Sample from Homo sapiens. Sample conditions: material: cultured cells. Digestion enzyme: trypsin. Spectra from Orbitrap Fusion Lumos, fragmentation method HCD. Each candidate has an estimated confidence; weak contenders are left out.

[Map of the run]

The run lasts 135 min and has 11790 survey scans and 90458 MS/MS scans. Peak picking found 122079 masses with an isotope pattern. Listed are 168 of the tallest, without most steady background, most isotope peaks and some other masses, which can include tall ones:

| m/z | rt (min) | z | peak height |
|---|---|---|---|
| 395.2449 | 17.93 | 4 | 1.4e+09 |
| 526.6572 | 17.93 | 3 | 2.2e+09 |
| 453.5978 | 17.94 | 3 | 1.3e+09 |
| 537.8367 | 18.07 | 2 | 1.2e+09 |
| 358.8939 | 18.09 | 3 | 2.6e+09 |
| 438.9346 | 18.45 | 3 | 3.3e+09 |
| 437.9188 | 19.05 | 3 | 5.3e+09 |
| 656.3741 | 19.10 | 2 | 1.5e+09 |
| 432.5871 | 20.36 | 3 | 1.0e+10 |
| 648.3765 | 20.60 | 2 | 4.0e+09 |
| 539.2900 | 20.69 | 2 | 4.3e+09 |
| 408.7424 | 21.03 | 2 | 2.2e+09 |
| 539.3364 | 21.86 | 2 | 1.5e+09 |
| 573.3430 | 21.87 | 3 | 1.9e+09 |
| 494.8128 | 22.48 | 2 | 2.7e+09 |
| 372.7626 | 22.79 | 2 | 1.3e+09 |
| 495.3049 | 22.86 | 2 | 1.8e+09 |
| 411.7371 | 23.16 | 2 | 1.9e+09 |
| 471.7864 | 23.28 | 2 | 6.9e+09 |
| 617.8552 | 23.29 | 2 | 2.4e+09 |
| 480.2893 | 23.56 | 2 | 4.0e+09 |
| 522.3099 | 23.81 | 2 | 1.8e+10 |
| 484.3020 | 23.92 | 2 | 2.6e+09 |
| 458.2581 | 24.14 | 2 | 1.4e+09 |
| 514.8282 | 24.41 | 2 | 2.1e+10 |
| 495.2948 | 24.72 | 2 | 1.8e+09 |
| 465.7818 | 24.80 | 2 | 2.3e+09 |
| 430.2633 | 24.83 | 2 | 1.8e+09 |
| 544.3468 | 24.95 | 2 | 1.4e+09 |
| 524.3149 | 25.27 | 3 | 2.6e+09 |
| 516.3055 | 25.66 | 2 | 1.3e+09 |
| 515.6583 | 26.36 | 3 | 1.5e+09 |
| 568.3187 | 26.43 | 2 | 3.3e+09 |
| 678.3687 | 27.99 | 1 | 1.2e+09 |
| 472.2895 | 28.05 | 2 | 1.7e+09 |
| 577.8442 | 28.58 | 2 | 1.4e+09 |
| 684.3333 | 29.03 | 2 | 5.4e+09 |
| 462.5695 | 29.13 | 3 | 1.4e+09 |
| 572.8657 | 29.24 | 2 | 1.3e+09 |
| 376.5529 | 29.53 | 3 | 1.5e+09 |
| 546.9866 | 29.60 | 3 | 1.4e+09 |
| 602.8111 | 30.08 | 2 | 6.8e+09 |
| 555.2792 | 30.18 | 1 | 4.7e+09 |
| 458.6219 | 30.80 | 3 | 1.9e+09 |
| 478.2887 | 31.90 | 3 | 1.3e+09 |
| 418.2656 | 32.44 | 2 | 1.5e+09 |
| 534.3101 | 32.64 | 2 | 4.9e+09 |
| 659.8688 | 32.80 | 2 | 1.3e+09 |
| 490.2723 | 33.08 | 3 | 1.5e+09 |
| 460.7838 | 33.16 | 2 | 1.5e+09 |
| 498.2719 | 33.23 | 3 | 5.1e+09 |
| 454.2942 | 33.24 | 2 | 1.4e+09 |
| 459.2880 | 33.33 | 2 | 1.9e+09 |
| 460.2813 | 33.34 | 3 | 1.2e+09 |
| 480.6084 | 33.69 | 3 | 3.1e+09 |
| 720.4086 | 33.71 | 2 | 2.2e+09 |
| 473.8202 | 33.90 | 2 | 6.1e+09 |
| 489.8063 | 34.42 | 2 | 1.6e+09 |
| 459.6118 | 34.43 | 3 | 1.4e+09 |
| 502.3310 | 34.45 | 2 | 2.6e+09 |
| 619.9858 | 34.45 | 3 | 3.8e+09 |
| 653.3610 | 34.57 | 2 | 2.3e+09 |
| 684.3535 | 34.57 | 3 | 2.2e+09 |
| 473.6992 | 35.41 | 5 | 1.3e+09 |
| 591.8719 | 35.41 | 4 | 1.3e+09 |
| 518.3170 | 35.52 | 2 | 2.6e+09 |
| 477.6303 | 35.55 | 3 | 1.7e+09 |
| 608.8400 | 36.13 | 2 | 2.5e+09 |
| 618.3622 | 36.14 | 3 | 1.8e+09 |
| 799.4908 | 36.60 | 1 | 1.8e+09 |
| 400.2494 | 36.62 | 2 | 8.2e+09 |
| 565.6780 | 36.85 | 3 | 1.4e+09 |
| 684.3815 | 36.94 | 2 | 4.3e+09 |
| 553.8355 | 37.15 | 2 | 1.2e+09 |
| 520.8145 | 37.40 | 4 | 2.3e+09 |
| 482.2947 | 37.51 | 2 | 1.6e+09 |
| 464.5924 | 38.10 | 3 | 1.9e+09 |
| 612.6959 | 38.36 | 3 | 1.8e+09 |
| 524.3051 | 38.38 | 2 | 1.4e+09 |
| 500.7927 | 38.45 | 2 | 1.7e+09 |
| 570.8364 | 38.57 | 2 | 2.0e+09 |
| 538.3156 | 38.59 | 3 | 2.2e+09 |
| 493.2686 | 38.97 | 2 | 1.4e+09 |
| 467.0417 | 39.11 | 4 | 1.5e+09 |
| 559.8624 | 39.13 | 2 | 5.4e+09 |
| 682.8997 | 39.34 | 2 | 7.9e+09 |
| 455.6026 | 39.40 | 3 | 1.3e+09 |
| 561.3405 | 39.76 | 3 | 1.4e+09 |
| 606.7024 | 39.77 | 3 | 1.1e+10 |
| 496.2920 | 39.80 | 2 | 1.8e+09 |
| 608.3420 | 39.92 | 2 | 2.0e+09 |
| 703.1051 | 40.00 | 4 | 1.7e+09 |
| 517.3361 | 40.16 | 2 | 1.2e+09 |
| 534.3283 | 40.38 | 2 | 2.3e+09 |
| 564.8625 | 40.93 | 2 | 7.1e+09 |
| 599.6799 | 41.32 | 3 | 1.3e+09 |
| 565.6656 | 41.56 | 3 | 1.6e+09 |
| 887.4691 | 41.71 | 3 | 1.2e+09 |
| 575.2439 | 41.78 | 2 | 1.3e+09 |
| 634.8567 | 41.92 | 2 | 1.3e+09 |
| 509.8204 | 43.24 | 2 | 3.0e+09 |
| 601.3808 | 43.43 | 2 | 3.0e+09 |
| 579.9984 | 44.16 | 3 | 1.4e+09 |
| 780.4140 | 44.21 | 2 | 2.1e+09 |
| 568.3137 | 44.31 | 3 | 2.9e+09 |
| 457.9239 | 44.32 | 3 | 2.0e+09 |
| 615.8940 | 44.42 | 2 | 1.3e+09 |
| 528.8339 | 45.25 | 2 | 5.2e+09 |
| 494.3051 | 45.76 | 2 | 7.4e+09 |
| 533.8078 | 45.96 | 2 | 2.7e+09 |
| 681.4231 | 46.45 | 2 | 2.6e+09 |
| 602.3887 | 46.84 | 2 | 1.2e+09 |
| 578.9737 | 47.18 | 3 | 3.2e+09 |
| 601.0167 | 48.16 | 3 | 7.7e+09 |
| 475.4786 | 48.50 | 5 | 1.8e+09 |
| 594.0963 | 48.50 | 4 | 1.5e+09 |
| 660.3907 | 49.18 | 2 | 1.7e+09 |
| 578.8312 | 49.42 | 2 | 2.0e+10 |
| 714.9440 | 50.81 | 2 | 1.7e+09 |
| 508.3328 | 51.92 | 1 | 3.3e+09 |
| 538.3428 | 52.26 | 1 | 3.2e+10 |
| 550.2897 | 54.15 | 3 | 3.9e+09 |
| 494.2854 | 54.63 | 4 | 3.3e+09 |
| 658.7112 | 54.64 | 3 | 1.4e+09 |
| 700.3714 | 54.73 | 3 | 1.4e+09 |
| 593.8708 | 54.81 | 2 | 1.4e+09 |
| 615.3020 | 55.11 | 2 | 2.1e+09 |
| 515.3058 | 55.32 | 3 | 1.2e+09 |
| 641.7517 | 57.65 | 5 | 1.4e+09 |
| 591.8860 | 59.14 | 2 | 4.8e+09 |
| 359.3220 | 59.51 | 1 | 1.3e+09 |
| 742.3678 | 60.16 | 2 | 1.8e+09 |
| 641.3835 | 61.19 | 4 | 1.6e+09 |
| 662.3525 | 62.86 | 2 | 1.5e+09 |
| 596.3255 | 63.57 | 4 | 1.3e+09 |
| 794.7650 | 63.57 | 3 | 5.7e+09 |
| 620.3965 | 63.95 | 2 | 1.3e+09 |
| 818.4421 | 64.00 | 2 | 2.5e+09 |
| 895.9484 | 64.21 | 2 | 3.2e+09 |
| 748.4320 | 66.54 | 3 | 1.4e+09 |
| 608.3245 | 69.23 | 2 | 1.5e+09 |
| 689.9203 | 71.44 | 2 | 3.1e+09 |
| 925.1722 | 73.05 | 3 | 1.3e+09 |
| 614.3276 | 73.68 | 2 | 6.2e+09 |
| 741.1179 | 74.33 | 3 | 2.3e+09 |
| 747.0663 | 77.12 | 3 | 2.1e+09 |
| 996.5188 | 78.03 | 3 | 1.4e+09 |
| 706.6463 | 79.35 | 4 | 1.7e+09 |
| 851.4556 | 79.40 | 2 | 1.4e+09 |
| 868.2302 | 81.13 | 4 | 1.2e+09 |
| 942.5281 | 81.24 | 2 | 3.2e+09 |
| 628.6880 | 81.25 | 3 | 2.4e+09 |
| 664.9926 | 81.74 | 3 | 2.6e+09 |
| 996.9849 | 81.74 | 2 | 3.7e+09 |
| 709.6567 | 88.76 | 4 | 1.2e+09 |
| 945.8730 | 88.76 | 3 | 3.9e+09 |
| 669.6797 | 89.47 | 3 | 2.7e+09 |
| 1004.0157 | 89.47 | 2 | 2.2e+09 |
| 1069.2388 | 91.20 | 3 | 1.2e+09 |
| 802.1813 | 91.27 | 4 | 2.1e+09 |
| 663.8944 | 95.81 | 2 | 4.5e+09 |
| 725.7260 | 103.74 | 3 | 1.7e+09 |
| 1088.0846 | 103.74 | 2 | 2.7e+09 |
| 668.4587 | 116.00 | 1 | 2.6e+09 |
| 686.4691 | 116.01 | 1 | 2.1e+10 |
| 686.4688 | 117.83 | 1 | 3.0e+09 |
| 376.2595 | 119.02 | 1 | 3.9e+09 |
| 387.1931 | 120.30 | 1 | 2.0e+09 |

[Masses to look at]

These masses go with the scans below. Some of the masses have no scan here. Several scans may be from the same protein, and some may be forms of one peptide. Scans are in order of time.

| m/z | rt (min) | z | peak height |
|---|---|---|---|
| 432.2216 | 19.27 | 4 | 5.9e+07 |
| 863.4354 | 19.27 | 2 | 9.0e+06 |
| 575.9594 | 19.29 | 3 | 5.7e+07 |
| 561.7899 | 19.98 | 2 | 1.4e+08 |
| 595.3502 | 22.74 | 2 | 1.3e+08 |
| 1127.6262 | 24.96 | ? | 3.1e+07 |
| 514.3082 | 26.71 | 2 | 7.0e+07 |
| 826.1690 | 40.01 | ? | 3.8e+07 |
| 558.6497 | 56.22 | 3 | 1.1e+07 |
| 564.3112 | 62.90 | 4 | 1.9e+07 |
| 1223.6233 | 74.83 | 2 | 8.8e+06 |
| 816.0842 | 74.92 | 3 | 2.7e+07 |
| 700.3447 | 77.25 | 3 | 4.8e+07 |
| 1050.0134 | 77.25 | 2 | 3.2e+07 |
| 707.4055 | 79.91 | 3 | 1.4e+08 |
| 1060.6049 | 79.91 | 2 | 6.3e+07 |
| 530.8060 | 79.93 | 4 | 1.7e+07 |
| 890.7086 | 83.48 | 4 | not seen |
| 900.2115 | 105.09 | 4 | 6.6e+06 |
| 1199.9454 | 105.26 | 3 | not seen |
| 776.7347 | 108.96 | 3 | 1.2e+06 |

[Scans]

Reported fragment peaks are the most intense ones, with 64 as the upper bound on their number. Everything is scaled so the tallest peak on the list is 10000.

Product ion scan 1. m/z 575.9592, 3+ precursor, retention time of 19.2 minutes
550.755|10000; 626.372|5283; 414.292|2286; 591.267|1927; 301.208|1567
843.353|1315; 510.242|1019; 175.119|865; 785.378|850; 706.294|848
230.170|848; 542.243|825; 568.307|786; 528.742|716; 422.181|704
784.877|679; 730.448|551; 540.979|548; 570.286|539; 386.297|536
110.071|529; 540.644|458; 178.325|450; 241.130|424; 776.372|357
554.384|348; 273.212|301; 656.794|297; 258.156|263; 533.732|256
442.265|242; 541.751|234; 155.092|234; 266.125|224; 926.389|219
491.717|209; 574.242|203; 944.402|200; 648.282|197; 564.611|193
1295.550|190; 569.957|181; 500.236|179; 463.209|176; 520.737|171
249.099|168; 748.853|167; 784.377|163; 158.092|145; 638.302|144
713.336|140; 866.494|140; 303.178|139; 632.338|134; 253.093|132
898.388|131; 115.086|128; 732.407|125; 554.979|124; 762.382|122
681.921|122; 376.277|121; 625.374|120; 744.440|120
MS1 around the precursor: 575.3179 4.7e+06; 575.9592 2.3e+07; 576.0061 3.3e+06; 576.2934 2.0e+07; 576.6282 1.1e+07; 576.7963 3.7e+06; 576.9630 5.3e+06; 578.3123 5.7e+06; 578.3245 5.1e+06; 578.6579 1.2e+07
Call: (tmt)-AIPDTRHDQC(cam)QR
How sure: 0.99
Protein: Polypeptide N-acetylgalactosaminyltransferase 2 (GALNT2, Q10471)
Explained peaks: 175.119 = y1 +R; 303.178 = y2 +Q; 463.209 = y3 +C(cam); 591.267 = y4 +Q; 706.294 = y5 +D; 843.353 = y6 +H; 422.181 = y6²⁺; 500.236 = y7²⁺ +R; 550.755 = y8²⁺ +T; 656.794 = y10²⁺ +PD; 713.336 = y11²⁺ +I; 301.208 = b1 +(tmt)-A; 414.292 = b2 +I; 626.372 = b4 +PD; 442.265 = b6²⁺ +TR; 568.307 = b8²⁺ +HD; 632.338 = b9²⁺ +Q; 158.092 = y1-NH3; 574.242 = y4-NH3; 491.717 = y7-NH3²⁺; 541.751 = y8-H2O²⁺; 542.243 = y8-NH3²⁺; 1295.550 = y10-NH3; 648.282 = y10-NH3²⁺; 866.494 = b6-NH3; 273.212 = a1; 386.297 = a2; 569.957 = parent-H2O³⁺; 570.286 = parent-NH3³⁺; 253.093 = int. HD; 258.156 = int. TR; 510.242 = int. DTRH; 110.071 = Imm-H; 230.170 = whole tag

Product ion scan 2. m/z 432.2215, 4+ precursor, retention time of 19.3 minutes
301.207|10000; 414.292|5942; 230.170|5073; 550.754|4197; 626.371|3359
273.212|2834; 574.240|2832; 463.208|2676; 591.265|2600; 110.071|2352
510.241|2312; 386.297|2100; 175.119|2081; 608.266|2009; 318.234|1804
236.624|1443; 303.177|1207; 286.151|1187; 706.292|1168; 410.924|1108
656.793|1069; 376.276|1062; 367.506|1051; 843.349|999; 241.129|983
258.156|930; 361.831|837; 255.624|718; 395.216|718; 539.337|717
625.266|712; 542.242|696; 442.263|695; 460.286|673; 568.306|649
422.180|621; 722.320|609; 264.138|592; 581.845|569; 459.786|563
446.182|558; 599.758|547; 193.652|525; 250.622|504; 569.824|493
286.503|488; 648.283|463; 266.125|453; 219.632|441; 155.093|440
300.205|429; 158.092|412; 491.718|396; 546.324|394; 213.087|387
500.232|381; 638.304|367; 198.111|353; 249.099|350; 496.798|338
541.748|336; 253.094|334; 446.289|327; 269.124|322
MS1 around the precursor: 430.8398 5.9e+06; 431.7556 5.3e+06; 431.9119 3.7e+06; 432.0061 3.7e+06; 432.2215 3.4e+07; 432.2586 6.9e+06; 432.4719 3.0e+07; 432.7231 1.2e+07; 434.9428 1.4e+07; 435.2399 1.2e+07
The same neutral mass as scan 1, in a different charge state and at about the same time. Shared peaks include scan 1's y3, y4, y5, y6, y6²⁺, y7²⁺, y8²⁺ and y10²⁺.
Call: (tmt)-AIPDTRHDQC(cam)QR
How sure: 0.99
Protein: Polypeptide N-acetylgalactosaminyltransferase 2 (GALNT2, Q10471)
Explained peaks: 175.119 = y1 +R; 303.177 = y2 +Q; 463.208 = y3 +C(cam); 591.265 = y4 +Q; 706.292 = y5 +D; 843.349 = y6 +H; 422.180 = y6²⁺; 500.232 = y7²⁺ +R; 550.754 = y8²⁺ +T; 367.506 = y8³⁺; 608.266 = y9²⁺ +D; 656.793 = y10²⁺ +P; 301.207 = b1 +(tmt)-A; 414.292 = b2 +I; 626.371 = b4 +PD; 442.263 = b6²⁺ +TR; 568.306 = b8²⁺ +HD; 158.092 = y1-NH3; 286.151 = y2-NH3; 446.182 = y3-NH3; 574.240 = y4-NH3; 491.718 = y7-NH3²⁺; 541.748 = y8-H2O²⁺; 542.242 = y8-NH3²⁺; 599.758 = y9-NH3²⁺; 648.283 = y10-NH3²⁺; 273.212 = a1; 386.297 = a2; 213.087 = int. PD; 253.094 = int. HD; 258.156 = int. TR; 395.216 = int. TRH; 510.241 = int. DTRH; 722.320 = int. PDTRHD; 110.071 = Imm-H; 230.170 = whole tag

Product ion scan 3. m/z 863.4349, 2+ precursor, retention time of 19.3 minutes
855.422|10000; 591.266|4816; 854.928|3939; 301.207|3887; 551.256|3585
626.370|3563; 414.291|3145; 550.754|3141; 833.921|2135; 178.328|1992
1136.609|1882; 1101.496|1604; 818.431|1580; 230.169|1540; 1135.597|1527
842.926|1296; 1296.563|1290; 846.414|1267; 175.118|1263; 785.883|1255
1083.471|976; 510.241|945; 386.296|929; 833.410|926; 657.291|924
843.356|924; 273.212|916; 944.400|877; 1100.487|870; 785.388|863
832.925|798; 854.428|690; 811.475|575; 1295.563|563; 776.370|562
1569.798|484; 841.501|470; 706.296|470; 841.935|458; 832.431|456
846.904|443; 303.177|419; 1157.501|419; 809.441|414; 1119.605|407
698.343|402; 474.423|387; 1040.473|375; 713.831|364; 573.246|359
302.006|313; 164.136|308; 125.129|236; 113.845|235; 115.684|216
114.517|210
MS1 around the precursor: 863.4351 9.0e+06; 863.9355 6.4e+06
The same neutral mass as scan 1, at another charge and at about the same time. The peaks in common include that scan's b2, b4, y1, y2, y4, y5, y6 and y8²⁺.
Call: (tmt)-AIPDTRHDQC(cam)QR
How sure: 0.99
Protein: Polypeptide N-acetylgalactosaminyltransferase 2 (GALNT2, Q10471)
Explained peaks: 175.118 = y1 +R; 303.177 = y2 +Q; 591.266 = y4 +QC(cam); 706.296 = y5 +D; 843.356 = y6 +H; 1100.487 = y8 +TR; 550.754 = y8²⁺; 301.207 = b1 +(tmt)-A; 414.291 = b2 +I; 626.370 = b4 +PD; 1135.597 = b8; 776.370 = b11²⁺ +QC(cam)Q; 1083.471 = y8-NH3; 1295.563 = y10-NH3; 273.212 = a1; 386.296 = a2; 854.428 = parent-H2O²⁺; 854.928 = parent-NH3²⁺; 510.241 = int. DTRH; 230.169 = whole tag; 551.256 = y8²⁺+i; 1136.609 = b8+i

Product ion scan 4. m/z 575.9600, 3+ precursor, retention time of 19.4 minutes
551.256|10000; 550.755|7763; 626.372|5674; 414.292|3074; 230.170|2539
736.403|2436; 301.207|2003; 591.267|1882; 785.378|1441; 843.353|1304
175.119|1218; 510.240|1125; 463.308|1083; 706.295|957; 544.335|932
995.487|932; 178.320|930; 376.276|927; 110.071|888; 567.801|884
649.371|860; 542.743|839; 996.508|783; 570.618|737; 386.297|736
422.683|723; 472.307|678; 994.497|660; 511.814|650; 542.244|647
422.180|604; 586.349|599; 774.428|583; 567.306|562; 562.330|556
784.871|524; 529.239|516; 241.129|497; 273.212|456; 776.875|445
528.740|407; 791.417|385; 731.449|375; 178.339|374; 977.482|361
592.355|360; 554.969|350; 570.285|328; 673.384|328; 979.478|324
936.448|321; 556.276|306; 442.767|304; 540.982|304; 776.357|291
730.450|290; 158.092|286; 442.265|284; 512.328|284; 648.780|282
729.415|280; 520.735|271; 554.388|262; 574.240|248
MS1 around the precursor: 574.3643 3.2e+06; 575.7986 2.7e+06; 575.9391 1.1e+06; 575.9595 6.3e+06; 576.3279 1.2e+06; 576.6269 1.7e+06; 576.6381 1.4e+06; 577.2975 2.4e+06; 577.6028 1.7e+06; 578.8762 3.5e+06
The same neutral mass as scan 2, at another charge and at about the same time. Recurring here: that scan's b4, b6²⁺, y1, y4, y5, y6, y6²⁺ and y8²⁺.
Call: (tmt)-AIPDTRHDQC(cam)QR
How sure: 0.99
Protein: Polypeptide N-acetylgalactosaminyltransferase 2 (GALNT2, Q10471)
Explained peaks: 175.119 = y1 +R; 591.267 = y4 +QC(cam)Q; 706.295 = y5 +D; 843.353 = y6 +H; 422.180 = y6²⁺; 550.755 = y8²⁺ +TR; 301.207 = b1 +(tmt)-A; 414.292 = b2 +I; 626.372 = b4 +PD; 442.265 = b6²⁺ +TR; 158.092 = y1-NH3; 574.240 = y4-NH3; 542.244 = y8-NH3²⁺; 273.212 = a1; 386.297 = a2; 570.285 = parent-NH3³⁺; 510.240 = int. DTRH; 110.071 = Imm-H; 230.170 = whole tag; 442.767 = b6²⁺+i; 542.743 = y8-NH3²⁺+i; 551.256 = y8²⁺+i

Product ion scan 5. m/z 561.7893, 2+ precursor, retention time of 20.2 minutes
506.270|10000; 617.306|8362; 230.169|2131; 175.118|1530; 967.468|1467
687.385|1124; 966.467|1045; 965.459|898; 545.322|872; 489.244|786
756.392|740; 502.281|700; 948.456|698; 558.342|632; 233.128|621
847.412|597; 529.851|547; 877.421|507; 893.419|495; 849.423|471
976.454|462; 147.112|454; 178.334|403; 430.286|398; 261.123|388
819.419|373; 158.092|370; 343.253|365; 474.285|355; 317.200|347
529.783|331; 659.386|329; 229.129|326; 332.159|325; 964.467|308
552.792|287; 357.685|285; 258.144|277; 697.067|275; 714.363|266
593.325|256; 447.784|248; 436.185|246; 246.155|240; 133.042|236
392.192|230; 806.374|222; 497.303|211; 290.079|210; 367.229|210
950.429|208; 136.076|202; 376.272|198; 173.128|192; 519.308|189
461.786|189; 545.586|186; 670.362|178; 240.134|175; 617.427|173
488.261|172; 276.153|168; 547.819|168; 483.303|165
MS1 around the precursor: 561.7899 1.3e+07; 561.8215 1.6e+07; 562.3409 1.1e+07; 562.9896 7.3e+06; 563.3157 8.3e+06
Call: (tmt)-SGQDPYAR
How sure: 0.99
Protein: Polypeptide N-acetylgalactosaminyltransferase 2 (GALNT2, Q10471)
Explained peaks: 175.118 = y1 +R; 246.155 = y2 +A; 506.270 = y4 +PY; 806.374 = y7 +GQD; 317.200 = b1 +(tmt)-S; 502.281 = b3 +GQ; 617.306 = b4 +D; 714.363 = b5 +P; 877.421 = b6 +Y; 948.456 = b7 +A; 158.092 = y1-NH3; 229.129 = y2-NH3; 392.192 = y3-NH3; 488.261 = y4-H2O; 489.244 = y4-NH3; 474.285 = a3; 849.423 = a6; 233.128 = int. PY-CO; 261.123 = int. PY; 332.159 = int. PYA; 136.076 = Imm-Y; 230.169 = whole tag

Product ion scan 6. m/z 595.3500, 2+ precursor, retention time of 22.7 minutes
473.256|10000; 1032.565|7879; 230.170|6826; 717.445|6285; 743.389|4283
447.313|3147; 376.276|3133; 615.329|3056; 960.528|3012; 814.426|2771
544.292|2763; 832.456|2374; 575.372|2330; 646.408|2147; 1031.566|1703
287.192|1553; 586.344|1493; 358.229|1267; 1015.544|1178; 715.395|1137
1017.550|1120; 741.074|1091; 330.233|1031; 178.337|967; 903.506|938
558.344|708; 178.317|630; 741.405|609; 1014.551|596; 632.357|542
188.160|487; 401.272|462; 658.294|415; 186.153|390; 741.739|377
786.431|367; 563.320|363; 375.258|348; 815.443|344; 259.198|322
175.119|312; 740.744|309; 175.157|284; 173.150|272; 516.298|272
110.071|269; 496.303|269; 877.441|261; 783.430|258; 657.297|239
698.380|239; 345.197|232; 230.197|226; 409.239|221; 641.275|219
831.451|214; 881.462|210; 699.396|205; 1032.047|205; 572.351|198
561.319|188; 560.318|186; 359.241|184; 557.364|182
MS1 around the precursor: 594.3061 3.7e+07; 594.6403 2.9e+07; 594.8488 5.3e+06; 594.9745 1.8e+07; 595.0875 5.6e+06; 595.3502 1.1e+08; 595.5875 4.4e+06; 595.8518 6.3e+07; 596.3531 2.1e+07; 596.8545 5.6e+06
Call: (tmt)-GADAAQAK(tmt)
How sure: 0.99
Protein: Polypeptide N-acetylgalactosaminyltransferase 2 (GALNT2, Q10471)
Explained peaks: 376.276 = y1 +K(tmt); 447.313 = y2 +A; 575.372 = y3 +Q; 646.408 = y4 +A; 717.445 = y5 +A; 903.506 = y7 +AD; 287.192 = b1 +(tmt)-G; 358.229 = b2 +A; 473.256 = b3 +D; 544.292 = b4 +A; 615.329 = b5 +A; 743.389 = b6 +Q; 814.426 = b7 +A; 557.364 = y3-H2O; 558.344 = y3-NH3; 815.443 = y6-NH3; 259.198 = a1; 330.233 = a2; 516.298 = a4; 715.395 = a6; 786.431 = a7; 586.344 = parent-H2O²⁺; 230.170 = whole tag

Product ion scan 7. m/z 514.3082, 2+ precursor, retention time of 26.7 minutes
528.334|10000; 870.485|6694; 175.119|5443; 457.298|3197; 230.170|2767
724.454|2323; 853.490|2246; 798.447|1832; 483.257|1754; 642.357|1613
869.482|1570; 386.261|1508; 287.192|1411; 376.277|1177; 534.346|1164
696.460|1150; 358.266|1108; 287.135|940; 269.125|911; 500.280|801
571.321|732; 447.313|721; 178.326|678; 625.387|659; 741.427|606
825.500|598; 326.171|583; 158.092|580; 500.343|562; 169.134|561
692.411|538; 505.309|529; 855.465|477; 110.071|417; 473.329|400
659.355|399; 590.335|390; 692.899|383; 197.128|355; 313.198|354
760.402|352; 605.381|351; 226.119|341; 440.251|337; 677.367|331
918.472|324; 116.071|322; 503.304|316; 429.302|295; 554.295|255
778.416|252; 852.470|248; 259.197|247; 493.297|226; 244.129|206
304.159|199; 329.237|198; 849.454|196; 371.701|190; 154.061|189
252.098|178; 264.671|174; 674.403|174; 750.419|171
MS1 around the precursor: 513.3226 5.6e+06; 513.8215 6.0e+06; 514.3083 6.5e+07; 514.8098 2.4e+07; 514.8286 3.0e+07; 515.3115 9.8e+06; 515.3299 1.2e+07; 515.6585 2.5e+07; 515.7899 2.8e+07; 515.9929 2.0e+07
Call: (tmt)-GVAAPVER
How sure: 0.99
Protein: Peptide deformylase, mitochondrial (PDF, Q9HBH1)
Explained peaks: 175.119 = y1 +R; 304.159 = y2 +E; 500.280 = y4 +PV; 571.321 = y5 +A; 642.357 = y6 +A; 741.427 = y7 +V; 287.192 = b1 +(tmt)-G; 386.261 = b2 +V; 457.298 = b3 +A; 528.334 = b4 +A; 625.387 = b5 +P; 724.454 = b6 +V; 853.490 = b7 +E; 158.092 = y1-NH3; 287.135 = y2-NH3; 483.257 = y4-NH3; 554.295 = y5-NH3; 259.197 = a1; 358.266 = a2; 429.302 = a3; 500.343 = a4; 696.460 = a6; 825.500 = a7; 505.309 = parent-H2O²⁺; 169.134 = int. PV-CO; 197.128 = int. PV; 326.171 = int. PVE; 230.170 = whole tag

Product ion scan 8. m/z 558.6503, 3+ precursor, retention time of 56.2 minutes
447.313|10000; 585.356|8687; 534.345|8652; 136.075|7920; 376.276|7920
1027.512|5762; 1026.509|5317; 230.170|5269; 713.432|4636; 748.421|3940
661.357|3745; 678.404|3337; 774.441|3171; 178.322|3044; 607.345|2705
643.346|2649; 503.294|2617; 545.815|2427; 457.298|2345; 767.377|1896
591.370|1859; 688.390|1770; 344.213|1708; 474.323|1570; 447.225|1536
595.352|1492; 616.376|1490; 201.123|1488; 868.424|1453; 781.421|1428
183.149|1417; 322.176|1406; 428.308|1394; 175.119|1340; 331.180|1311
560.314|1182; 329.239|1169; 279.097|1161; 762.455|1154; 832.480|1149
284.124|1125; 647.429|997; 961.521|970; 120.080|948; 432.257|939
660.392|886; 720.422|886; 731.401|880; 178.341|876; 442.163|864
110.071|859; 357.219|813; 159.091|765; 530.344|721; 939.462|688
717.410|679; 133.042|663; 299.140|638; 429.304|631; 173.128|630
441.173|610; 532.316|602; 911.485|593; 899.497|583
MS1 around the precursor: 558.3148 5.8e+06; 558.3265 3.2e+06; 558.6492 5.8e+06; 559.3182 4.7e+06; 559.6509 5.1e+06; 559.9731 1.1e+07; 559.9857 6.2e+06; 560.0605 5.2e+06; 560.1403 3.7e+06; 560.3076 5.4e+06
Call: (tmt)-VVYSPGEPLAGTVR
How sure: 0.99
Protein: Arrestin domain-containing protein 1 (ARRDC1, Q8N5I2)
Explained peaks: 175.119 = y1 +R; 432.257 = y4 +GTV; 503.294 = y5 +A; 616.376 = y6 +L; 713.432 = y7 +P; 357.219 = y7²⁺; 899.497 = y9 +GE; 329.239 = b1 +(tmt)-V; 428.308 = b2 +V; 591.370 = b3 +Y; 678.404 = b4 +S; 832.480 = b6 +PG; 961.521 = b7 +E; 660.392 = b4-H2O; 284.124 = int. PGE; 447.225 = int. VYSP; 136.075 = Imm-Y; 230.170 = whole tag

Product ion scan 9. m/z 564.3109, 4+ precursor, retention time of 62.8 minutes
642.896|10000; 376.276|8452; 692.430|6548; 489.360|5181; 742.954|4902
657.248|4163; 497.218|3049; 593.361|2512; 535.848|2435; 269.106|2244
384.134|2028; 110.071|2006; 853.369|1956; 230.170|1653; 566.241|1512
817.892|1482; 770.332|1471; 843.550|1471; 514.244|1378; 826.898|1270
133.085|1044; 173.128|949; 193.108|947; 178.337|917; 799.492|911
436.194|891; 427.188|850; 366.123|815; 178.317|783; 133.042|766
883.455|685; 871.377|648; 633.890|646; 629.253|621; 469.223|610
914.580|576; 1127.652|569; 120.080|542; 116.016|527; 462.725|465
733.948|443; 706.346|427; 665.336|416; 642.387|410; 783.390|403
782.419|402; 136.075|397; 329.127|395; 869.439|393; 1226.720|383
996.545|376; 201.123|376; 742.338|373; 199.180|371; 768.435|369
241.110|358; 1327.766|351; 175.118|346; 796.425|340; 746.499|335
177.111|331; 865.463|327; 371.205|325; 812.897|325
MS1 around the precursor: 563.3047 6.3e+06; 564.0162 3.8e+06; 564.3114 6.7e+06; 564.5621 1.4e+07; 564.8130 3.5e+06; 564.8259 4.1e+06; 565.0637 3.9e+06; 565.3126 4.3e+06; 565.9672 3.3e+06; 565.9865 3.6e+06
Call: HMDLC(cam)LTVVDRAPGSLIK(tmt)
How sure: 0.99
Protein: Polypeptide N-acetylgalactosaminyltransferase 2 (GALNT2, Q10471)
Explained peaks: 376.276 = y1 +K(tmt); 489.360 = y2 +I; 746.499 = y5 +GSL; 843.550 = y6 +P; 914.580 = y7 +A; 535.848 = y8²⁺ +R; 593.361 = y9²⁺ +D; 642.896 = y10²⁺ +V; 692.430 = y11²⁺ +V; 742.954 = y12²⁺ +T; 799.492 = y13²⁺ +L; 269.106 = b2 +HM; 384.134 = b3 +D; 497.218 = b4 +L; 657.248 = b5 +C(cam); 329.127 = b5²⁺; 770.332 = b6 +L; 871.377 = b7 +T; 436.194 = b7²⁺; 706.346 = b12²⁺; 826.898 = b15²⁺ +PGS; 633.890 = y10-H2O²⁺; 733.948 = y12-H2O²⁺; 366.123 = b3-H2O; 853.369 = b7-H2O; 427.188 = b7-H2O²⁺; 817.892 = b15-H2O²⁺; 241.110 = a2; 469.223 = a4; 629.253 = a5; 742.338 = a6; 173.128 = int. TV-CO; 201.123 = int. TV; 371.205 = int. VDR; 110.071 = Imm-H; 133.042 = Imm-C(cam); 230.170 = whole tag

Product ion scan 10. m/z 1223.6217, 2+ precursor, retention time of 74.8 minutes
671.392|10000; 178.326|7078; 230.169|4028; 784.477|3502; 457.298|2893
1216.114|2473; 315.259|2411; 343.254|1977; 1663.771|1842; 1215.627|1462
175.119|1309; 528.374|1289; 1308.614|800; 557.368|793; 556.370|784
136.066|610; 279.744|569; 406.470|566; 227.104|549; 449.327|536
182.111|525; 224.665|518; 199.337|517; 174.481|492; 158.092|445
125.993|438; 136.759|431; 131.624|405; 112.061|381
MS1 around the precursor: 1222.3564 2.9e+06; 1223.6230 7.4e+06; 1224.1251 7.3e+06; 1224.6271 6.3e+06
Call: (tmt)-INVDIPEEANQNLSFGATER
How sure: 0.90
Protein: Leucine-rich repeat-containing protein 40 (LRRC40, Q9H9A6)
Explained peaks: 175.119 = y1 +R; 343.254 = b1 +(tmt)-I; 457.298 = b2 +N; 556.370 = b3 +V; 671.392 = b4 +D; 784.477 = b5 +I; 158.092 = y1-NH3; 315.259 = a1; 528.374 = a3; 227.104 = int. PE; 230.169 = whole tag

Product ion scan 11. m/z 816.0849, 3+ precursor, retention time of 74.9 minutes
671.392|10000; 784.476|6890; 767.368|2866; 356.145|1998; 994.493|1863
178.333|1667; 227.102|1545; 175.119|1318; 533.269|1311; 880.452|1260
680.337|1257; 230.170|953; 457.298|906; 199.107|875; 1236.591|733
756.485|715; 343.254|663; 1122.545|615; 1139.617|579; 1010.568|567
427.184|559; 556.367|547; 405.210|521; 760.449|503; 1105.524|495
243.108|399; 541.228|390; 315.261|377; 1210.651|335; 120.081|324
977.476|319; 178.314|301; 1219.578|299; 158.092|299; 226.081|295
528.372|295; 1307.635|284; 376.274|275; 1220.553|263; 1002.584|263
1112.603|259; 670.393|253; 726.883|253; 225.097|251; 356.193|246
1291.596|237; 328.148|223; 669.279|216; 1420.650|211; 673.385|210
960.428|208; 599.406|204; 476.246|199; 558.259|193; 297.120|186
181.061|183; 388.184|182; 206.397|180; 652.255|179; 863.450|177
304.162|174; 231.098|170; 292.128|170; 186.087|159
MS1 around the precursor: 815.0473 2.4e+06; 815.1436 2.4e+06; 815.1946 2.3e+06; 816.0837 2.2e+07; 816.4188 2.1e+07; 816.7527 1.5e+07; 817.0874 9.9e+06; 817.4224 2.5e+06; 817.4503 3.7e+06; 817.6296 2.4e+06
Same neutral mass as scan 10, at another charge and at about the same time. Recurring here: that scan's b1, b2, b3, b4, b5 and y1.
Call: (tmt)-INVDIPEEANQNLSFGATER
How sure: 0.99
Protein: Leucine-rich repeat-containing protein 40 (LRRC40, Q9H9A6)
Explained peaks: 175.119 = y1 +R; 304.162 = y2 +E; 405.210 = y3 +T; 476.246 = y4 +A; 533.269 = y5 +G; 680.337 = y6 +F; 767.368 = y7 +S; 880.452 = y8 +L; 994.493 = y9 +N; 1122.545 = y10 +Q; 1236.591 = y11 +N; 1307.635 = y12 +A; 343.254 = b1 +(tmt)-I; 457.298 = b2 +N; 556.367 = b3 +V; 671.392 = b4 +D; 784.476 = b5 +I; 1010.568 = b7 +PE; 1139.617 = b8 +E; 1210.651 = b9 +A; 158.092 = y1-NH3; 388.184 = y3-NH3; 977.476 = y9-NH3; 1105.524 = y10-NH3; 1219.578 = y11-NH3; 315.261 = a1; 528.372 = a3; 756.485 = a5; 186.087 = int. AN; 199.107 = int. PE-CO; 227.102 = int. PE; 231.098 = int. TE; 243.108 = int. NQ; 292.128 = int. SFG; 356.145 = int. PEE; 356.193 = int. QNL; 427.184 = int. PEEA; 541.228 = int. PEEAN; 669.279 = int. PEEANQ; 120.081 = Imm-F; 230.170 = whole tag

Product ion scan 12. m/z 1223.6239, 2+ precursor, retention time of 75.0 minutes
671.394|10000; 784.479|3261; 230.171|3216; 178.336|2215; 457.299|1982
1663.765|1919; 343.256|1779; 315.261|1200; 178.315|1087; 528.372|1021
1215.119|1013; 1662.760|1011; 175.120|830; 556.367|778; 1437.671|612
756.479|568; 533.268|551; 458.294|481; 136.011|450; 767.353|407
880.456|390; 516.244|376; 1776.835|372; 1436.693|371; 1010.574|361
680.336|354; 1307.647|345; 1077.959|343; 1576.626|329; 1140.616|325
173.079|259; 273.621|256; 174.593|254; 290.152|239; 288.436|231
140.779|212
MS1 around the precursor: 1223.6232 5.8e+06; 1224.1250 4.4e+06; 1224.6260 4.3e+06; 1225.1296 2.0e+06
The same neutral mass as scan 11, in a different charge state and at about the same time. Shared peaks include scan 11's b4, b5, b7, y1, y5, y6, y8 and y12.
Call: (tmt)-INVDIPEEANQNLSFGATER
How sure: 0.99
Protein: Leucine-rich repeat-containing protein 40 (LRRC40, Q9H9A6)
Explained peaks: 175.120 = y1 +R; 533.268 = y5; 680.336 = y6 +F; 880.456 = y8 +LS; 1307.647 = y12; 1436.693 = y13 +E; 343.256 = b1 +(tmt)-I; 457.299 = b2 +N; 556.367 = b3 +V; 671.394 = b4 +D; 784.479 = b5 +I; 1010.574 = b7 +PE; 516.244 = y5-NH3; 315.261 = a1; 528.372 = a3; 756.479 = a5; 1215.119 = parent-NH3²⁺; 230.171 = whole tag

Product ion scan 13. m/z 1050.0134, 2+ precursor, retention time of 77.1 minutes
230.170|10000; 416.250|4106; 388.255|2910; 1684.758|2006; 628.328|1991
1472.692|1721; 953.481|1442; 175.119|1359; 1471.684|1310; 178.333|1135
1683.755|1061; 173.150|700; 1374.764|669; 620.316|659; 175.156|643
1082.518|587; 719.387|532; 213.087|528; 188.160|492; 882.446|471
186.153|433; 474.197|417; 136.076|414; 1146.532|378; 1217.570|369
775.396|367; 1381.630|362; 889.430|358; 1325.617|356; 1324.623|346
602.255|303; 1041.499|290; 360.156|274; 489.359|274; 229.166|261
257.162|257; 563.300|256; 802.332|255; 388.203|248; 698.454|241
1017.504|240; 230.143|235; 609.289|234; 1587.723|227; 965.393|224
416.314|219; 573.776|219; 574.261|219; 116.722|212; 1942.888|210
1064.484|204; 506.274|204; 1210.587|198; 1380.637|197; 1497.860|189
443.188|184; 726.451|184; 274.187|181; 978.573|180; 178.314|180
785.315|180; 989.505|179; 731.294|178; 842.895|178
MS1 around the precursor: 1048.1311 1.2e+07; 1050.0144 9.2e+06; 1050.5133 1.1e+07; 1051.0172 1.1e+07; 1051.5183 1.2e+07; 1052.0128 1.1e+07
Call: (tmt)-WPDFNQEAYVGGTMVR
How sure: 0.99
Protein: Polypeptide N-acetylgalactosaminyltransferase 2 (GALNT2, Q10471)
Explained peaks: 175.119 = y1 +R; 274.187 = y2 +V; 506.274 = y4 +TM; 563.300 = y5 +G; 620.316 = y6 +G; 719.387 = y7 +V; 882.446 = y8 +Y; 953.481 = y9 +A; 1082.518 = y10 +E; 1210.587 = y11 +Q; 1324.623 = y12 +N; 1471.684 = y13 +F; 1683.755 = y15 +PD; 416.250 = b1 +(tmt)-W; 628.328 = b3 +PD; 775.396 = b4 +F; 889.430 = b5 +N; 1017.504 = b6 +Q; 1146.532 = b7 +E; 1217.570 = b8 +A; 1380.637 = b9 +Y; 257.162 = y2-NH3; 388.203 = y3-NH3; 388.255 = a1; 989.505 = a6; 1041.499 = parent-NH3²⁺; 213.087 = int. PD; 360.156 = int. PDF; 443.188 = int. NQEA; 474.197 = int. PDFN; 602.255 = int. PDFNQ; 731.294 = int. PDFNQE; 136.076 = Imm-Y; 230.170 = whole tag; 1325.617 = y12+i; 1472.692 = y13+i; 1684.758 = y15+i

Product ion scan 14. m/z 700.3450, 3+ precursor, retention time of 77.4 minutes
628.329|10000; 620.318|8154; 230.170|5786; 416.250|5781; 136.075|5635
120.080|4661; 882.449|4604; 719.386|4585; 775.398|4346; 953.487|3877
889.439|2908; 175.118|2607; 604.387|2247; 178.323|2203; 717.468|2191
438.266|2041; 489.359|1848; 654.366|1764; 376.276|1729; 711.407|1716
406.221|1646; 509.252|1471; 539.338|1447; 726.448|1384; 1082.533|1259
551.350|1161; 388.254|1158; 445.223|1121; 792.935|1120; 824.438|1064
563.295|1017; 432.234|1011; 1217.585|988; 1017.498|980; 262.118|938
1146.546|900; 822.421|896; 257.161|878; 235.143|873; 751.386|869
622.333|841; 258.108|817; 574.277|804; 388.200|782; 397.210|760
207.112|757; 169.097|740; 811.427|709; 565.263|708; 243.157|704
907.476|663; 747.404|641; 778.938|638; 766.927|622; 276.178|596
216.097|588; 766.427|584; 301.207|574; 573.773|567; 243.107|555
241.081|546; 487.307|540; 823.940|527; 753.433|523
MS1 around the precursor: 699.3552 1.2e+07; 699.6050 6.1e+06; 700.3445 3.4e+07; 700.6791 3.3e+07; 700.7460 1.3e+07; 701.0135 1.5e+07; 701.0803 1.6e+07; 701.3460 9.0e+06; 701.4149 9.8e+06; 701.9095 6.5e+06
The same neutral mass as scan 13, in a different charge state and at about the same time. Shared peaks include that scan's b8, y1, y5, y6, y7, y8, y9 and y10.
Call: (tmt)-WPDFNQEAYVGGTMVR
How sure: 0.99
Protein: Polypeptide N-acetylgalactosaminyltransferase 2 (GALNT2, Q10471)
Explained peaks: 175.118 = y1 +R; 563.295 = y5; 620.318 = y6 +G; 719.386 = y7 +V; 882.449 = y8 +Y; 953.487 = y9 +A; 1082.533 = y10 +E; 416.250 = b1 +(tmt)-W; 628.329 = b3 +PD; 775.398 = b4 +F; 889.439 = b5 +N; 1017.498 = b6 +Q; 1146.546 = b7 +E; 1217.585 = b8 +A; 257.161 = y2-NH3; 388.200 = y3-NH3; 388.254 = a1; 747.404 = a4; 216.097 = int. GGT; 243.107 = int. NQ; 258.108 = int. QE; 262.118 = int. FN; 120.080 = Imm-F; 136.075 = Imm-Y; 230.170 = whole tag

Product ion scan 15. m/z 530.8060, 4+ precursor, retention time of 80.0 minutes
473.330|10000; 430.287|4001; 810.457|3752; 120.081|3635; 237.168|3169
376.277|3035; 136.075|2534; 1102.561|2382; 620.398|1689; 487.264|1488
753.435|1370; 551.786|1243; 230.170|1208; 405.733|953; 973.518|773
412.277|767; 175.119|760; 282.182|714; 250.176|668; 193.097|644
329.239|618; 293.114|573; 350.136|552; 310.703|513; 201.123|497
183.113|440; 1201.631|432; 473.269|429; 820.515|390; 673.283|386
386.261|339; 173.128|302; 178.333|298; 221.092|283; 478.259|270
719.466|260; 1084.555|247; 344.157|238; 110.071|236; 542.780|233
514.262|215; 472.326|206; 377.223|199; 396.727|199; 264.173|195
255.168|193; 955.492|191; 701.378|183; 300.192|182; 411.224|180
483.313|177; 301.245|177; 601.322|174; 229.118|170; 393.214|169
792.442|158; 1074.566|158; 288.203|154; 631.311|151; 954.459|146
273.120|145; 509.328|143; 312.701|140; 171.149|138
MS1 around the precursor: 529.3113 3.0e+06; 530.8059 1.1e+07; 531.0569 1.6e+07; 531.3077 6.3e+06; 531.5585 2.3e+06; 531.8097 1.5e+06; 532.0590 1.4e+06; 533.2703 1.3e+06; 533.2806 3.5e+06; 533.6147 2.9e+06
Call: (tmt)-VTPPEGYEVVTVFPK(tmt)
How sure: 0.99
Protein: PDZ and LIM domain protein 1 (PDLIM1, O00151)
Explained peaks: 376.277 = y1 +K(tmt); 473.330 = y2 +P; 237.168 = y2²⁺; 620.398 = y3 +F; 310.703 = y3²⁺; 719.466 = y4 +V; 820.515 = y5 +T; 329.239 = b1 +(tmt)-V; 430.287 = b2 +T; 753.435 = b5 +PPE; 810.457 = b6 +G; 973.518 = b7 +Y; 1102.561 = b8 +E; 1201.631 = b9 +V; 412.277 = b2-H2O; 509.328 = b3-H2O; 792.442 = b6-H2O; 1084.555 = b8-H2O; 301.245 = a1; 1074.566 = a8; 173.128 = int. VT-CO; 183.113 = int. VT-H2O; 193.097 = int. GY-CO; 201.123 = int. VT; 221.092 = int. GY; 229.118 = int. EV; 282.182 = int. VVT-H2O; 293.114 = int. YE; 300.192 = int. VVT; 350.136 = int. EGY; 673.283 = int. PPEGYE; 120.081 = Imm-F; 136.075 = Imm-Y; 230.170 = whole tag

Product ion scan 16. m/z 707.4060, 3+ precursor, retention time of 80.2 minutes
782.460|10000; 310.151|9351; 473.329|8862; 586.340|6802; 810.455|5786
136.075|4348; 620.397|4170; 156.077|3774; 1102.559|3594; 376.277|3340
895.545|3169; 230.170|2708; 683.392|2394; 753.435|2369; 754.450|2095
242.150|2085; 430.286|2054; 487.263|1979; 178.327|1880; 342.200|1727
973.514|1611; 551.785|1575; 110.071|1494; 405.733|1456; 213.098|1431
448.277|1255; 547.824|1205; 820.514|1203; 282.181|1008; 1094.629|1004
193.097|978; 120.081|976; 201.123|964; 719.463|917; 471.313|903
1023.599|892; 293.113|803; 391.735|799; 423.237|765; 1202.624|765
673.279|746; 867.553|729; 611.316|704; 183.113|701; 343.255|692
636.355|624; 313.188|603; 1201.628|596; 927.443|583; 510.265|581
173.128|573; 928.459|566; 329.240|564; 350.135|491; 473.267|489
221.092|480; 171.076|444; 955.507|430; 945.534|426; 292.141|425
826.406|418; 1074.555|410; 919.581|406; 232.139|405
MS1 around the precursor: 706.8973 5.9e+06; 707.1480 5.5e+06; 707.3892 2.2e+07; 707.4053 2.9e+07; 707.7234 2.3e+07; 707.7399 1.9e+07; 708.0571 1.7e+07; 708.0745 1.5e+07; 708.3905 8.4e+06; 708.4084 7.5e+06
The same neutral mass as scan 15, in a different charge state and at about the same time. Recurring here: that scan's b7, b8, b9, y1, y2, y3, y4 and y5.
Call: (tmt)-VTPPEGYEVVTVFPK(tmt)
How sure: 0.99
Protein: PDZ and LIM domain protein 1 (PDLIM1, O00151)
Explained peaks: 376.277 = y1 +K(tmt); 473.329 = y2 +P; 620.397 = y3 +F; 719.463 = y4 +V; 820.514 = y5 +T; 919.581 = y6 +V; 329.240 = b1 +(tmt)-V; 430.286 = b2 +T; 753.435 = b5 +PPE; 810.455 = b6 +G; 973.514 = b7 +Y; 1102.559 = b8 +E; 1201.628 = b9 +V; 955.507 = b7-H2O; 350.135 = int. EGY; 673.279 = int. PPEGYE; 120.081 = Imm-F; 136.075 = Imm-Y; 230.170 = whole tag; 1202.624 = b9+i
Probable co-eluting peptide: (tmt)-IQDPVLQAVTSQTSLPGH, charge 3, m/z 707.39; its peaks: 156.077 = y1; 213.098 = y2; 310.151 = y3; 423.237 = y4; 471.313 = b2; 510.265 = y5; 586.340 = b3; 611.316 = y6; 683.392 = b4; 782.460 = b5; 826.406 = y8; 895.545 = b6; 1023.599 = b7

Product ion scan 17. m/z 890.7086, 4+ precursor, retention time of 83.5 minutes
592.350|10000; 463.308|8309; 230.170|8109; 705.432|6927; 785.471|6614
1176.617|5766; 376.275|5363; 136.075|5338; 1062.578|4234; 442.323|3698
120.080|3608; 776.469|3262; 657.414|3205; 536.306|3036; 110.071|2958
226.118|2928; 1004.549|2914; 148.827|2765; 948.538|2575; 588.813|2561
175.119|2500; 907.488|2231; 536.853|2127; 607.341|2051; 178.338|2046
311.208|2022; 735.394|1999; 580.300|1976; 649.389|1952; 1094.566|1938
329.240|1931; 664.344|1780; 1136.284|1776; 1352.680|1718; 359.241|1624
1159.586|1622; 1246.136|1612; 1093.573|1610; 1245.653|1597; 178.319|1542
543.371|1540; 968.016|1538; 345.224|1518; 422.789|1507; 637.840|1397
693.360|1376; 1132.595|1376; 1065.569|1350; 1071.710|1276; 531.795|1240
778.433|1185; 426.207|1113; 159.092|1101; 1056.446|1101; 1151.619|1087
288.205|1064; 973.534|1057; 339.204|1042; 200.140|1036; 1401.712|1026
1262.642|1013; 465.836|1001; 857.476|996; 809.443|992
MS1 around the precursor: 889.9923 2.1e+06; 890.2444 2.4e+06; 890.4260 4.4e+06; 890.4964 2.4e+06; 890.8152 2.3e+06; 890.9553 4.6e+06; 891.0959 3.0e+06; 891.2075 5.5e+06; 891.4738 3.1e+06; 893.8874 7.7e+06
Call: (tmt)-VITNQYNNPAGLYSSENISNFNNALESK(tmt)
How sure: 0.99
Protein: PDZ and LIM domain protein 1 (PDLIM1, O00151)
Explained peaks: 376.275 = y1 +K(tmt); 463.308 = y2 +S; 592.350 = y3 +E; 705.432 = y4 +L; 776.469 = y5 +A; 1004.549 = y7 +NN; 1151.619 = y8 +F; 1352.680 = y10 +SN; 329.240 = b1 +(tmt)-V; 442.323 = b2 +I; 543.371 = b3 +T; 657.414 = b4 +N; 785.471 = b5 +Q; 948.538 = b6 +Y; 1062.578 = b7 +N; 1176.617 = b8 +N; 1401.712 = b11 +PAG; 1159.586 = b8-NH3; 226.118 = int. PAG; 339.204 = int. PAGL; 120.080 = Imm-F; 136.075 = Imm-Y; 230.170 = whole tag

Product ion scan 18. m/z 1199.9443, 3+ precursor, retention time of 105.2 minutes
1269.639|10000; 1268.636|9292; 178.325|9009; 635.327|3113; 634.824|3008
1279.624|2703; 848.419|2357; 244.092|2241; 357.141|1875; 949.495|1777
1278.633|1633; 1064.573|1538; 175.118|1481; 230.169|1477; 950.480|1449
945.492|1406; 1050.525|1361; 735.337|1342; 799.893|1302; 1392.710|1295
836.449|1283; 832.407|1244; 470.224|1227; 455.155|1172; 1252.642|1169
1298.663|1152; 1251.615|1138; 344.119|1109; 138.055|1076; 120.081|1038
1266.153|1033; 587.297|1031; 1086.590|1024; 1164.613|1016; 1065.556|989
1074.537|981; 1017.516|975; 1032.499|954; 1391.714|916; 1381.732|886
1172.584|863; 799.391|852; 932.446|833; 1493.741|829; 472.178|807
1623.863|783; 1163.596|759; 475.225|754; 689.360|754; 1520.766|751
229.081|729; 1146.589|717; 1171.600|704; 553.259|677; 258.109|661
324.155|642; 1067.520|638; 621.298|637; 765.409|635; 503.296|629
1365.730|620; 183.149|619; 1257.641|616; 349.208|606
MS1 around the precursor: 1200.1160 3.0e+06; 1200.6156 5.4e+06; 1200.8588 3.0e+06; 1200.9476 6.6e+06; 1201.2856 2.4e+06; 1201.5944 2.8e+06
Call: (tmt)-MMENLTTLDLQNNDLLQIPPELGNC(cam)VNLR
How sure: 0.99
Protein: Leucine-rich repeat-containing protein 40 (LRRC40, Q9H9A6)
Explained peaks: 175.118 = y1 +R; 832.407 = y7; 945.492 = y8 +L; 1074.537 = y9 +E; 1171.600 = y10 +P; 1268.636 = y11 +P; 634.824 = y11²⁺; 1381.732 = y12 +I; 621.298 = b3 +(tmt)-MME; 735.337 = b4 +N; 848.419 = b5 +L; 1050.525 = b7 +TT; 1163.596 = b8 +L; 1278.633 = b9 +D; 1391.714 = b10 +L; 1251.615 = y11-NH3; 1266.153 = y22-NH3²⁺; 932.446 = b6-NH3; 1032.499 = b7-H2O; 1146.589 = b8-NH3; 324.155 = int. PPE; 344.119 = int. NND; 472.178 = int. QNND; 230.169 = whole tag; 635.327 = y11²⁺+i; 1269.639 = y11+i; 1392.710 = b10+i

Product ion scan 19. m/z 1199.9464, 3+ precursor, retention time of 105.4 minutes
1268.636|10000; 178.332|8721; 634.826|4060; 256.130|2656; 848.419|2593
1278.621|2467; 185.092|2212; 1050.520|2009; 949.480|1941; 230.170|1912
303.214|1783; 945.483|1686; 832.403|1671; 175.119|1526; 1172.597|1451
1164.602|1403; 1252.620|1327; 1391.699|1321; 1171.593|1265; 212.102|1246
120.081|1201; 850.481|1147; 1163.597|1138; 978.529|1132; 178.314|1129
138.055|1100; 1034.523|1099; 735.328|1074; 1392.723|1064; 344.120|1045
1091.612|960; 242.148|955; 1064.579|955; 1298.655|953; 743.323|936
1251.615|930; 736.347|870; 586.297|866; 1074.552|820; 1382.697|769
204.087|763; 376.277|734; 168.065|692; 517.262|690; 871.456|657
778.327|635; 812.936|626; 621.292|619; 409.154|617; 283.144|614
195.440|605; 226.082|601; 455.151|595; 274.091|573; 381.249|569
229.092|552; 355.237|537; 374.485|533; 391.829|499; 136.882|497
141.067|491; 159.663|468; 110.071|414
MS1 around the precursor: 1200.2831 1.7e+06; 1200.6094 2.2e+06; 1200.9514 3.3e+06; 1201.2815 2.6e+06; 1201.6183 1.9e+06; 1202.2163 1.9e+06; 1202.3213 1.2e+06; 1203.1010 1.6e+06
Same precursor as scan 18 and at about the same time. Recurring here: scan 18's b10, y1, y7, y8, y9, y10, y11 and y11²⁺.
Call: (tmt)-MMENLTTLDLQNNDLLQIPPELGNC(cam)VNLR
How sure: 0.99
Protein: Leucine-rich repeat-containing protein 40 (LRRC40, Q9H9A6)
Explained peaks: 175.119 = y1 +R; 832.403 = y7; 945.483 = y8 +L; 1074.552 = y9 +E; 1171.593 = y10 +P; 586.297 = y10²⁺; 1268.636 = y11 +P; 634.826 = y11²⁺; 621.292 = b3 +(tmt)-MME; 735.328 = b4 +N; 848.419 = b5 +L; 949.480 = b6 +T; 1050.520 = b7 +T; 1163.597 = b8 +L; 1278.621 = b9 +D; 1391.699 = b10 +L; 1251.615 = y11-NH3; 229.092 = int. NN; 242.148 = int. LQ; 344.120 = int. NND; 230.170 = whole tag; 1164.602 = b8+i; 1172.597 = y10+i; 1252.620 = y11-NH3+i

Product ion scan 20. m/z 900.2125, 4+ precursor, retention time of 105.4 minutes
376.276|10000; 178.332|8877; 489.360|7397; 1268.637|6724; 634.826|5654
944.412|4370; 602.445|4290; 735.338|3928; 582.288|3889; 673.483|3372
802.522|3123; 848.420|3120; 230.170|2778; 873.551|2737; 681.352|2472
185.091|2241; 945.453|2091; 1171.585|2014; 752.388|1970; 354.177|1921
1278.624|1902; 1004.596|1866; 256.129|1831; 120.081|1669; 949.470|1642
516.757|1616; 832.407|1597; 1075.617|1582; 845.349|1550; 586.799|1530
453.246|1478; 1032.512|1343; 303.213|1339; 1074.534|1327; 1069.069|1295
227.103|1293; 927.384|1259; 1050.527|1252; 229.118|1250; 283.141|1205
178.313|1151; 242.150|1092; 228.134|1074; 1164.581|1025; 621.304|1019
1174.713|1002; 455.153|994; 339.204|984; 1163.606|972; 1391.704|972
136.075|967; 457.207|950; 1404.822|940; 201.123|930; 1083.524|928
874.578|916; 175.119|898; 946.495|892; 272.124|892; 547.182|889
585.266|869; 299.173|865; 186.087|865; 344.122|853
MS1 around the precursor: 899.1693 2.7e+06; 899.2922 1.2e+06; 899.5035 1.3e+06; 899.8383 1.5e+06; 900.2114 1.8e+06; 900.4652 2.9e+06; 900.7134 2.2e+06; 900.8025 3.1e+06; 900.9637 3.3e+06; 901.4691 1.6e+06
The same neutral mass as scan 19, in a different charge state and at about the same time. Recurring here: that scan's b9, b10, y1, y7, y9, y10, y11 and y11²⁺.
Call: (tmt)-MMENLTTLDLQNNDLLQIPPELGNC(cam)VNLR
How sure: 0.90
Protein: Leucine-rich repeat-containing protein 40 (LRRC40, Q9H9A6)
Explained peaks: 175.119 = y1 +R; 832.407 = y7; 1074.534 = y9 +EL; 1171.585 = y10 +P; 1268.637 = y11 +P; 634.826 = y11²⁺; 621.304 = b3 +(tmt)-MME; 735.338 = b4 +N; 848.420 = b5 +L; 949.470 = b6 +T; 1050.527 = b7 +T; 1163.606 = b8 +L; 1278.624 = b9 +D; 1391.704 = b10 +L; 1032.512 = b7-H2O; 339.204 = int. QIP; 344.122 = int. NND; 457.207 = int. NNDL; 230.170 = whole tag

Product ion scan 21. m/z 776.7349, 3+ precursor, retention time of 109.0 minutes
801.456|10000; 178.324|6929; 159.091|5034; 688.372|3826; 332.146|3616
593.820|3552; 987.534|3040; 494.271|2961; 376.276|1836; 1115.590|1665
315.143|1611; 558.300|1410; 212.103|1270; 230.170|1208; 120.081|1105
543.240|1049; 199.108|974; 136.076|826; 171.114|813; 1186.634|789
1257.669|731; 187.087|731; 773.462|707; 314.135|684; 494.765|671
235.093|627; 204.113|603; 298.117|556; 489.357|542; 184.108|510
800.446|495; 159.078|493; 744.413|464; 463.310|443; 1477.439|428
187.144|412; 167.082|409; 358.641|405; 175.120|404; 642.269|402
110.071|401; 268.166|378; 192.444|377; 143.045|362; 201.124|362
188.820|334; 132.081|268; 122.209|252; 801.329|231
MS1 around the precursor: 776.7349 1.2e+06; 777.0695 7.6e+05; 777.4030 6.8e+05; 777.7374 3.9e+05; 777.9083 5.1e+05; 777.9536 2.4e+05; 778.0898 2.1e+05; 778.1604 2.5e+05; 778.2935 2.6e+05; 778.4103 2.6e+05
Call: (tmt)-VTEELWQAALSTLNPNPTD
How sure: 0.99
Protein: Probable aminopeptidase NPEPL1 (NPEPL1, Q8NDH3)
Explained peaks: 235.093 = y2 +TD; 332.146 = y3 +P; 543.240 = y5 +PN; 688.372 = b4; 801.456 = b5 +L; 987.534 = b6 +W; 1115.590 = b7 +Q; 1186.634 = b8 +A; 1257.669 = b9 +A; 314.135 = y3-H2O; 773.462 = a5; 171.114 = int. PT-CO; 184.108 = int. NP-CO; 199.108 = int. PT; 201.124 = int. LS; 212.103 = int. NP; 315.143 = int. WQ; 159.091 = Imm-W; 230.170 = whole tag

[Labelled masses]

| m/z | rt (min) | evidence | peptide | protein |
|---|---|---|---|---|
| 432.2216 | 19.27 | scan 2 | (tmt)-AIPDTRHDQC(cam)QR | GALNT2 |
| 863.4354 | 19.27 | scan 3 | (tmt)-AIPDTRHDQC(cam)QR | GALNT2 |
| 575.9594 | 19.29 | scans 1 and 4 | (tmt)-AIPDTRHDQC(cam)QR | GALNT2 |
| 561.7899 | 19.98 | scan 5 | (tmt)-SGQDPYAR | GALNT2 |
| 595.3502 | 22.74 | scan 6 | (tmt)-GADAAQAK(tmt) | GALNT2 |
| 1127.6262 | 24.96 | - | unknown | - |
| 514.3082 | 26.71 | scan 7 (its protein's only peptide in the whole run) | (tmt)-GVAAPVER | PDF (rests on one peptide) |
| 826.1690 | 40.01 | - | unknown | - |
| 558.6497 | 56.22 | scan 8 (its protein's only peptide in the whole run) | (tmt)-VVYSPGEPLAGTVR | ARRDC1 (rests on one peptide) |
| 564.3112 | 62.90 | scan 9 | HMDLC(cam)LTVVDRAPGSLIK(tmt) | GALNT2 |
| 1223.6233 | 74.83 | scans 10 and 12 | (tmt)-INVDIPEEANQNLSFGATER | LRRC40 |
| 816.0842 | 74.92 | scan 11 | (tmt)-INVDIPEEANQNLSFGATER | LRRC40 |
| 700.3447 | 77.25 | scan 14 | (tmt)-WPDFNQEAYVGGTMVR | GALNT2 |
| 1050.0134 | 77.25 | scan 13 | (tmt)-WPDFNQEAYVGGTMVR | GALNT2 |
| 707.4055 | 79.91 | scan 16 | (tmt)-VTPPEGYEVVTVFPK(tmt) | PDLIM1 |
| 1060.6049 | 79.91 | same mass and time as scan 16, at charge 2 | (tmt)-VTPPEGYEVVTVFPK(tmt) | PDLIM1 |
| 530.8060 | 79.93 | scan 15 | (tmt)-VTPPEGYEVVTVFPK(tmt) | PDLIM1 |
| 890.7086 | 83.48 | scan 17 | (tmt)-VITNQYNNPAGLYSSENISNFNNALESK(tmt) | PDLIM1 |
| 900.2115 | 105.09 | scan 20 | (tmt)-MMENLTTLDLQNNDLLQIPPELGNC(cam)VNLR | LRRC40 |
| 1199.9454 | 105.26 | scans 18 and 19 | (tmt)-MMENLTTLDLQNNDLLQIPPELGNC(cam)VNLR | LRRC40 |
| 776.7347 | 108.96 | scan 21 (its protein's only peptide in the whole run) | (tmt)-VTEELWQAALSTLNPNPTD | NPEPL1 (rests on one peptide) |

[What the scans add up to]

- Scans 1, 2, 3, 4, 5, 6, 9, 13 and 14: 5 peptides of Polypeptide N-acetylgalactosaminyltransferase 2 (GALNT2, Q10471). These scans cover residues 78-101, 117-128, 211-218 and 492-509 of its 571 residues.
- Scans 10, 11, 12, 18, 19 and 20: 2 peptides of Leucine-rich repeat-containing protein 40 (LRRC40, Q9H9A6). These scans cover residues 58-77 and 540-568 of its 602 residues.
- Scans 15, 16 and 17: 2 peptides of PDZ and LIM domain protein 1 (PDLIM1, O00151). These scans cover residues 139-166 and 315-329 of its 329 residues.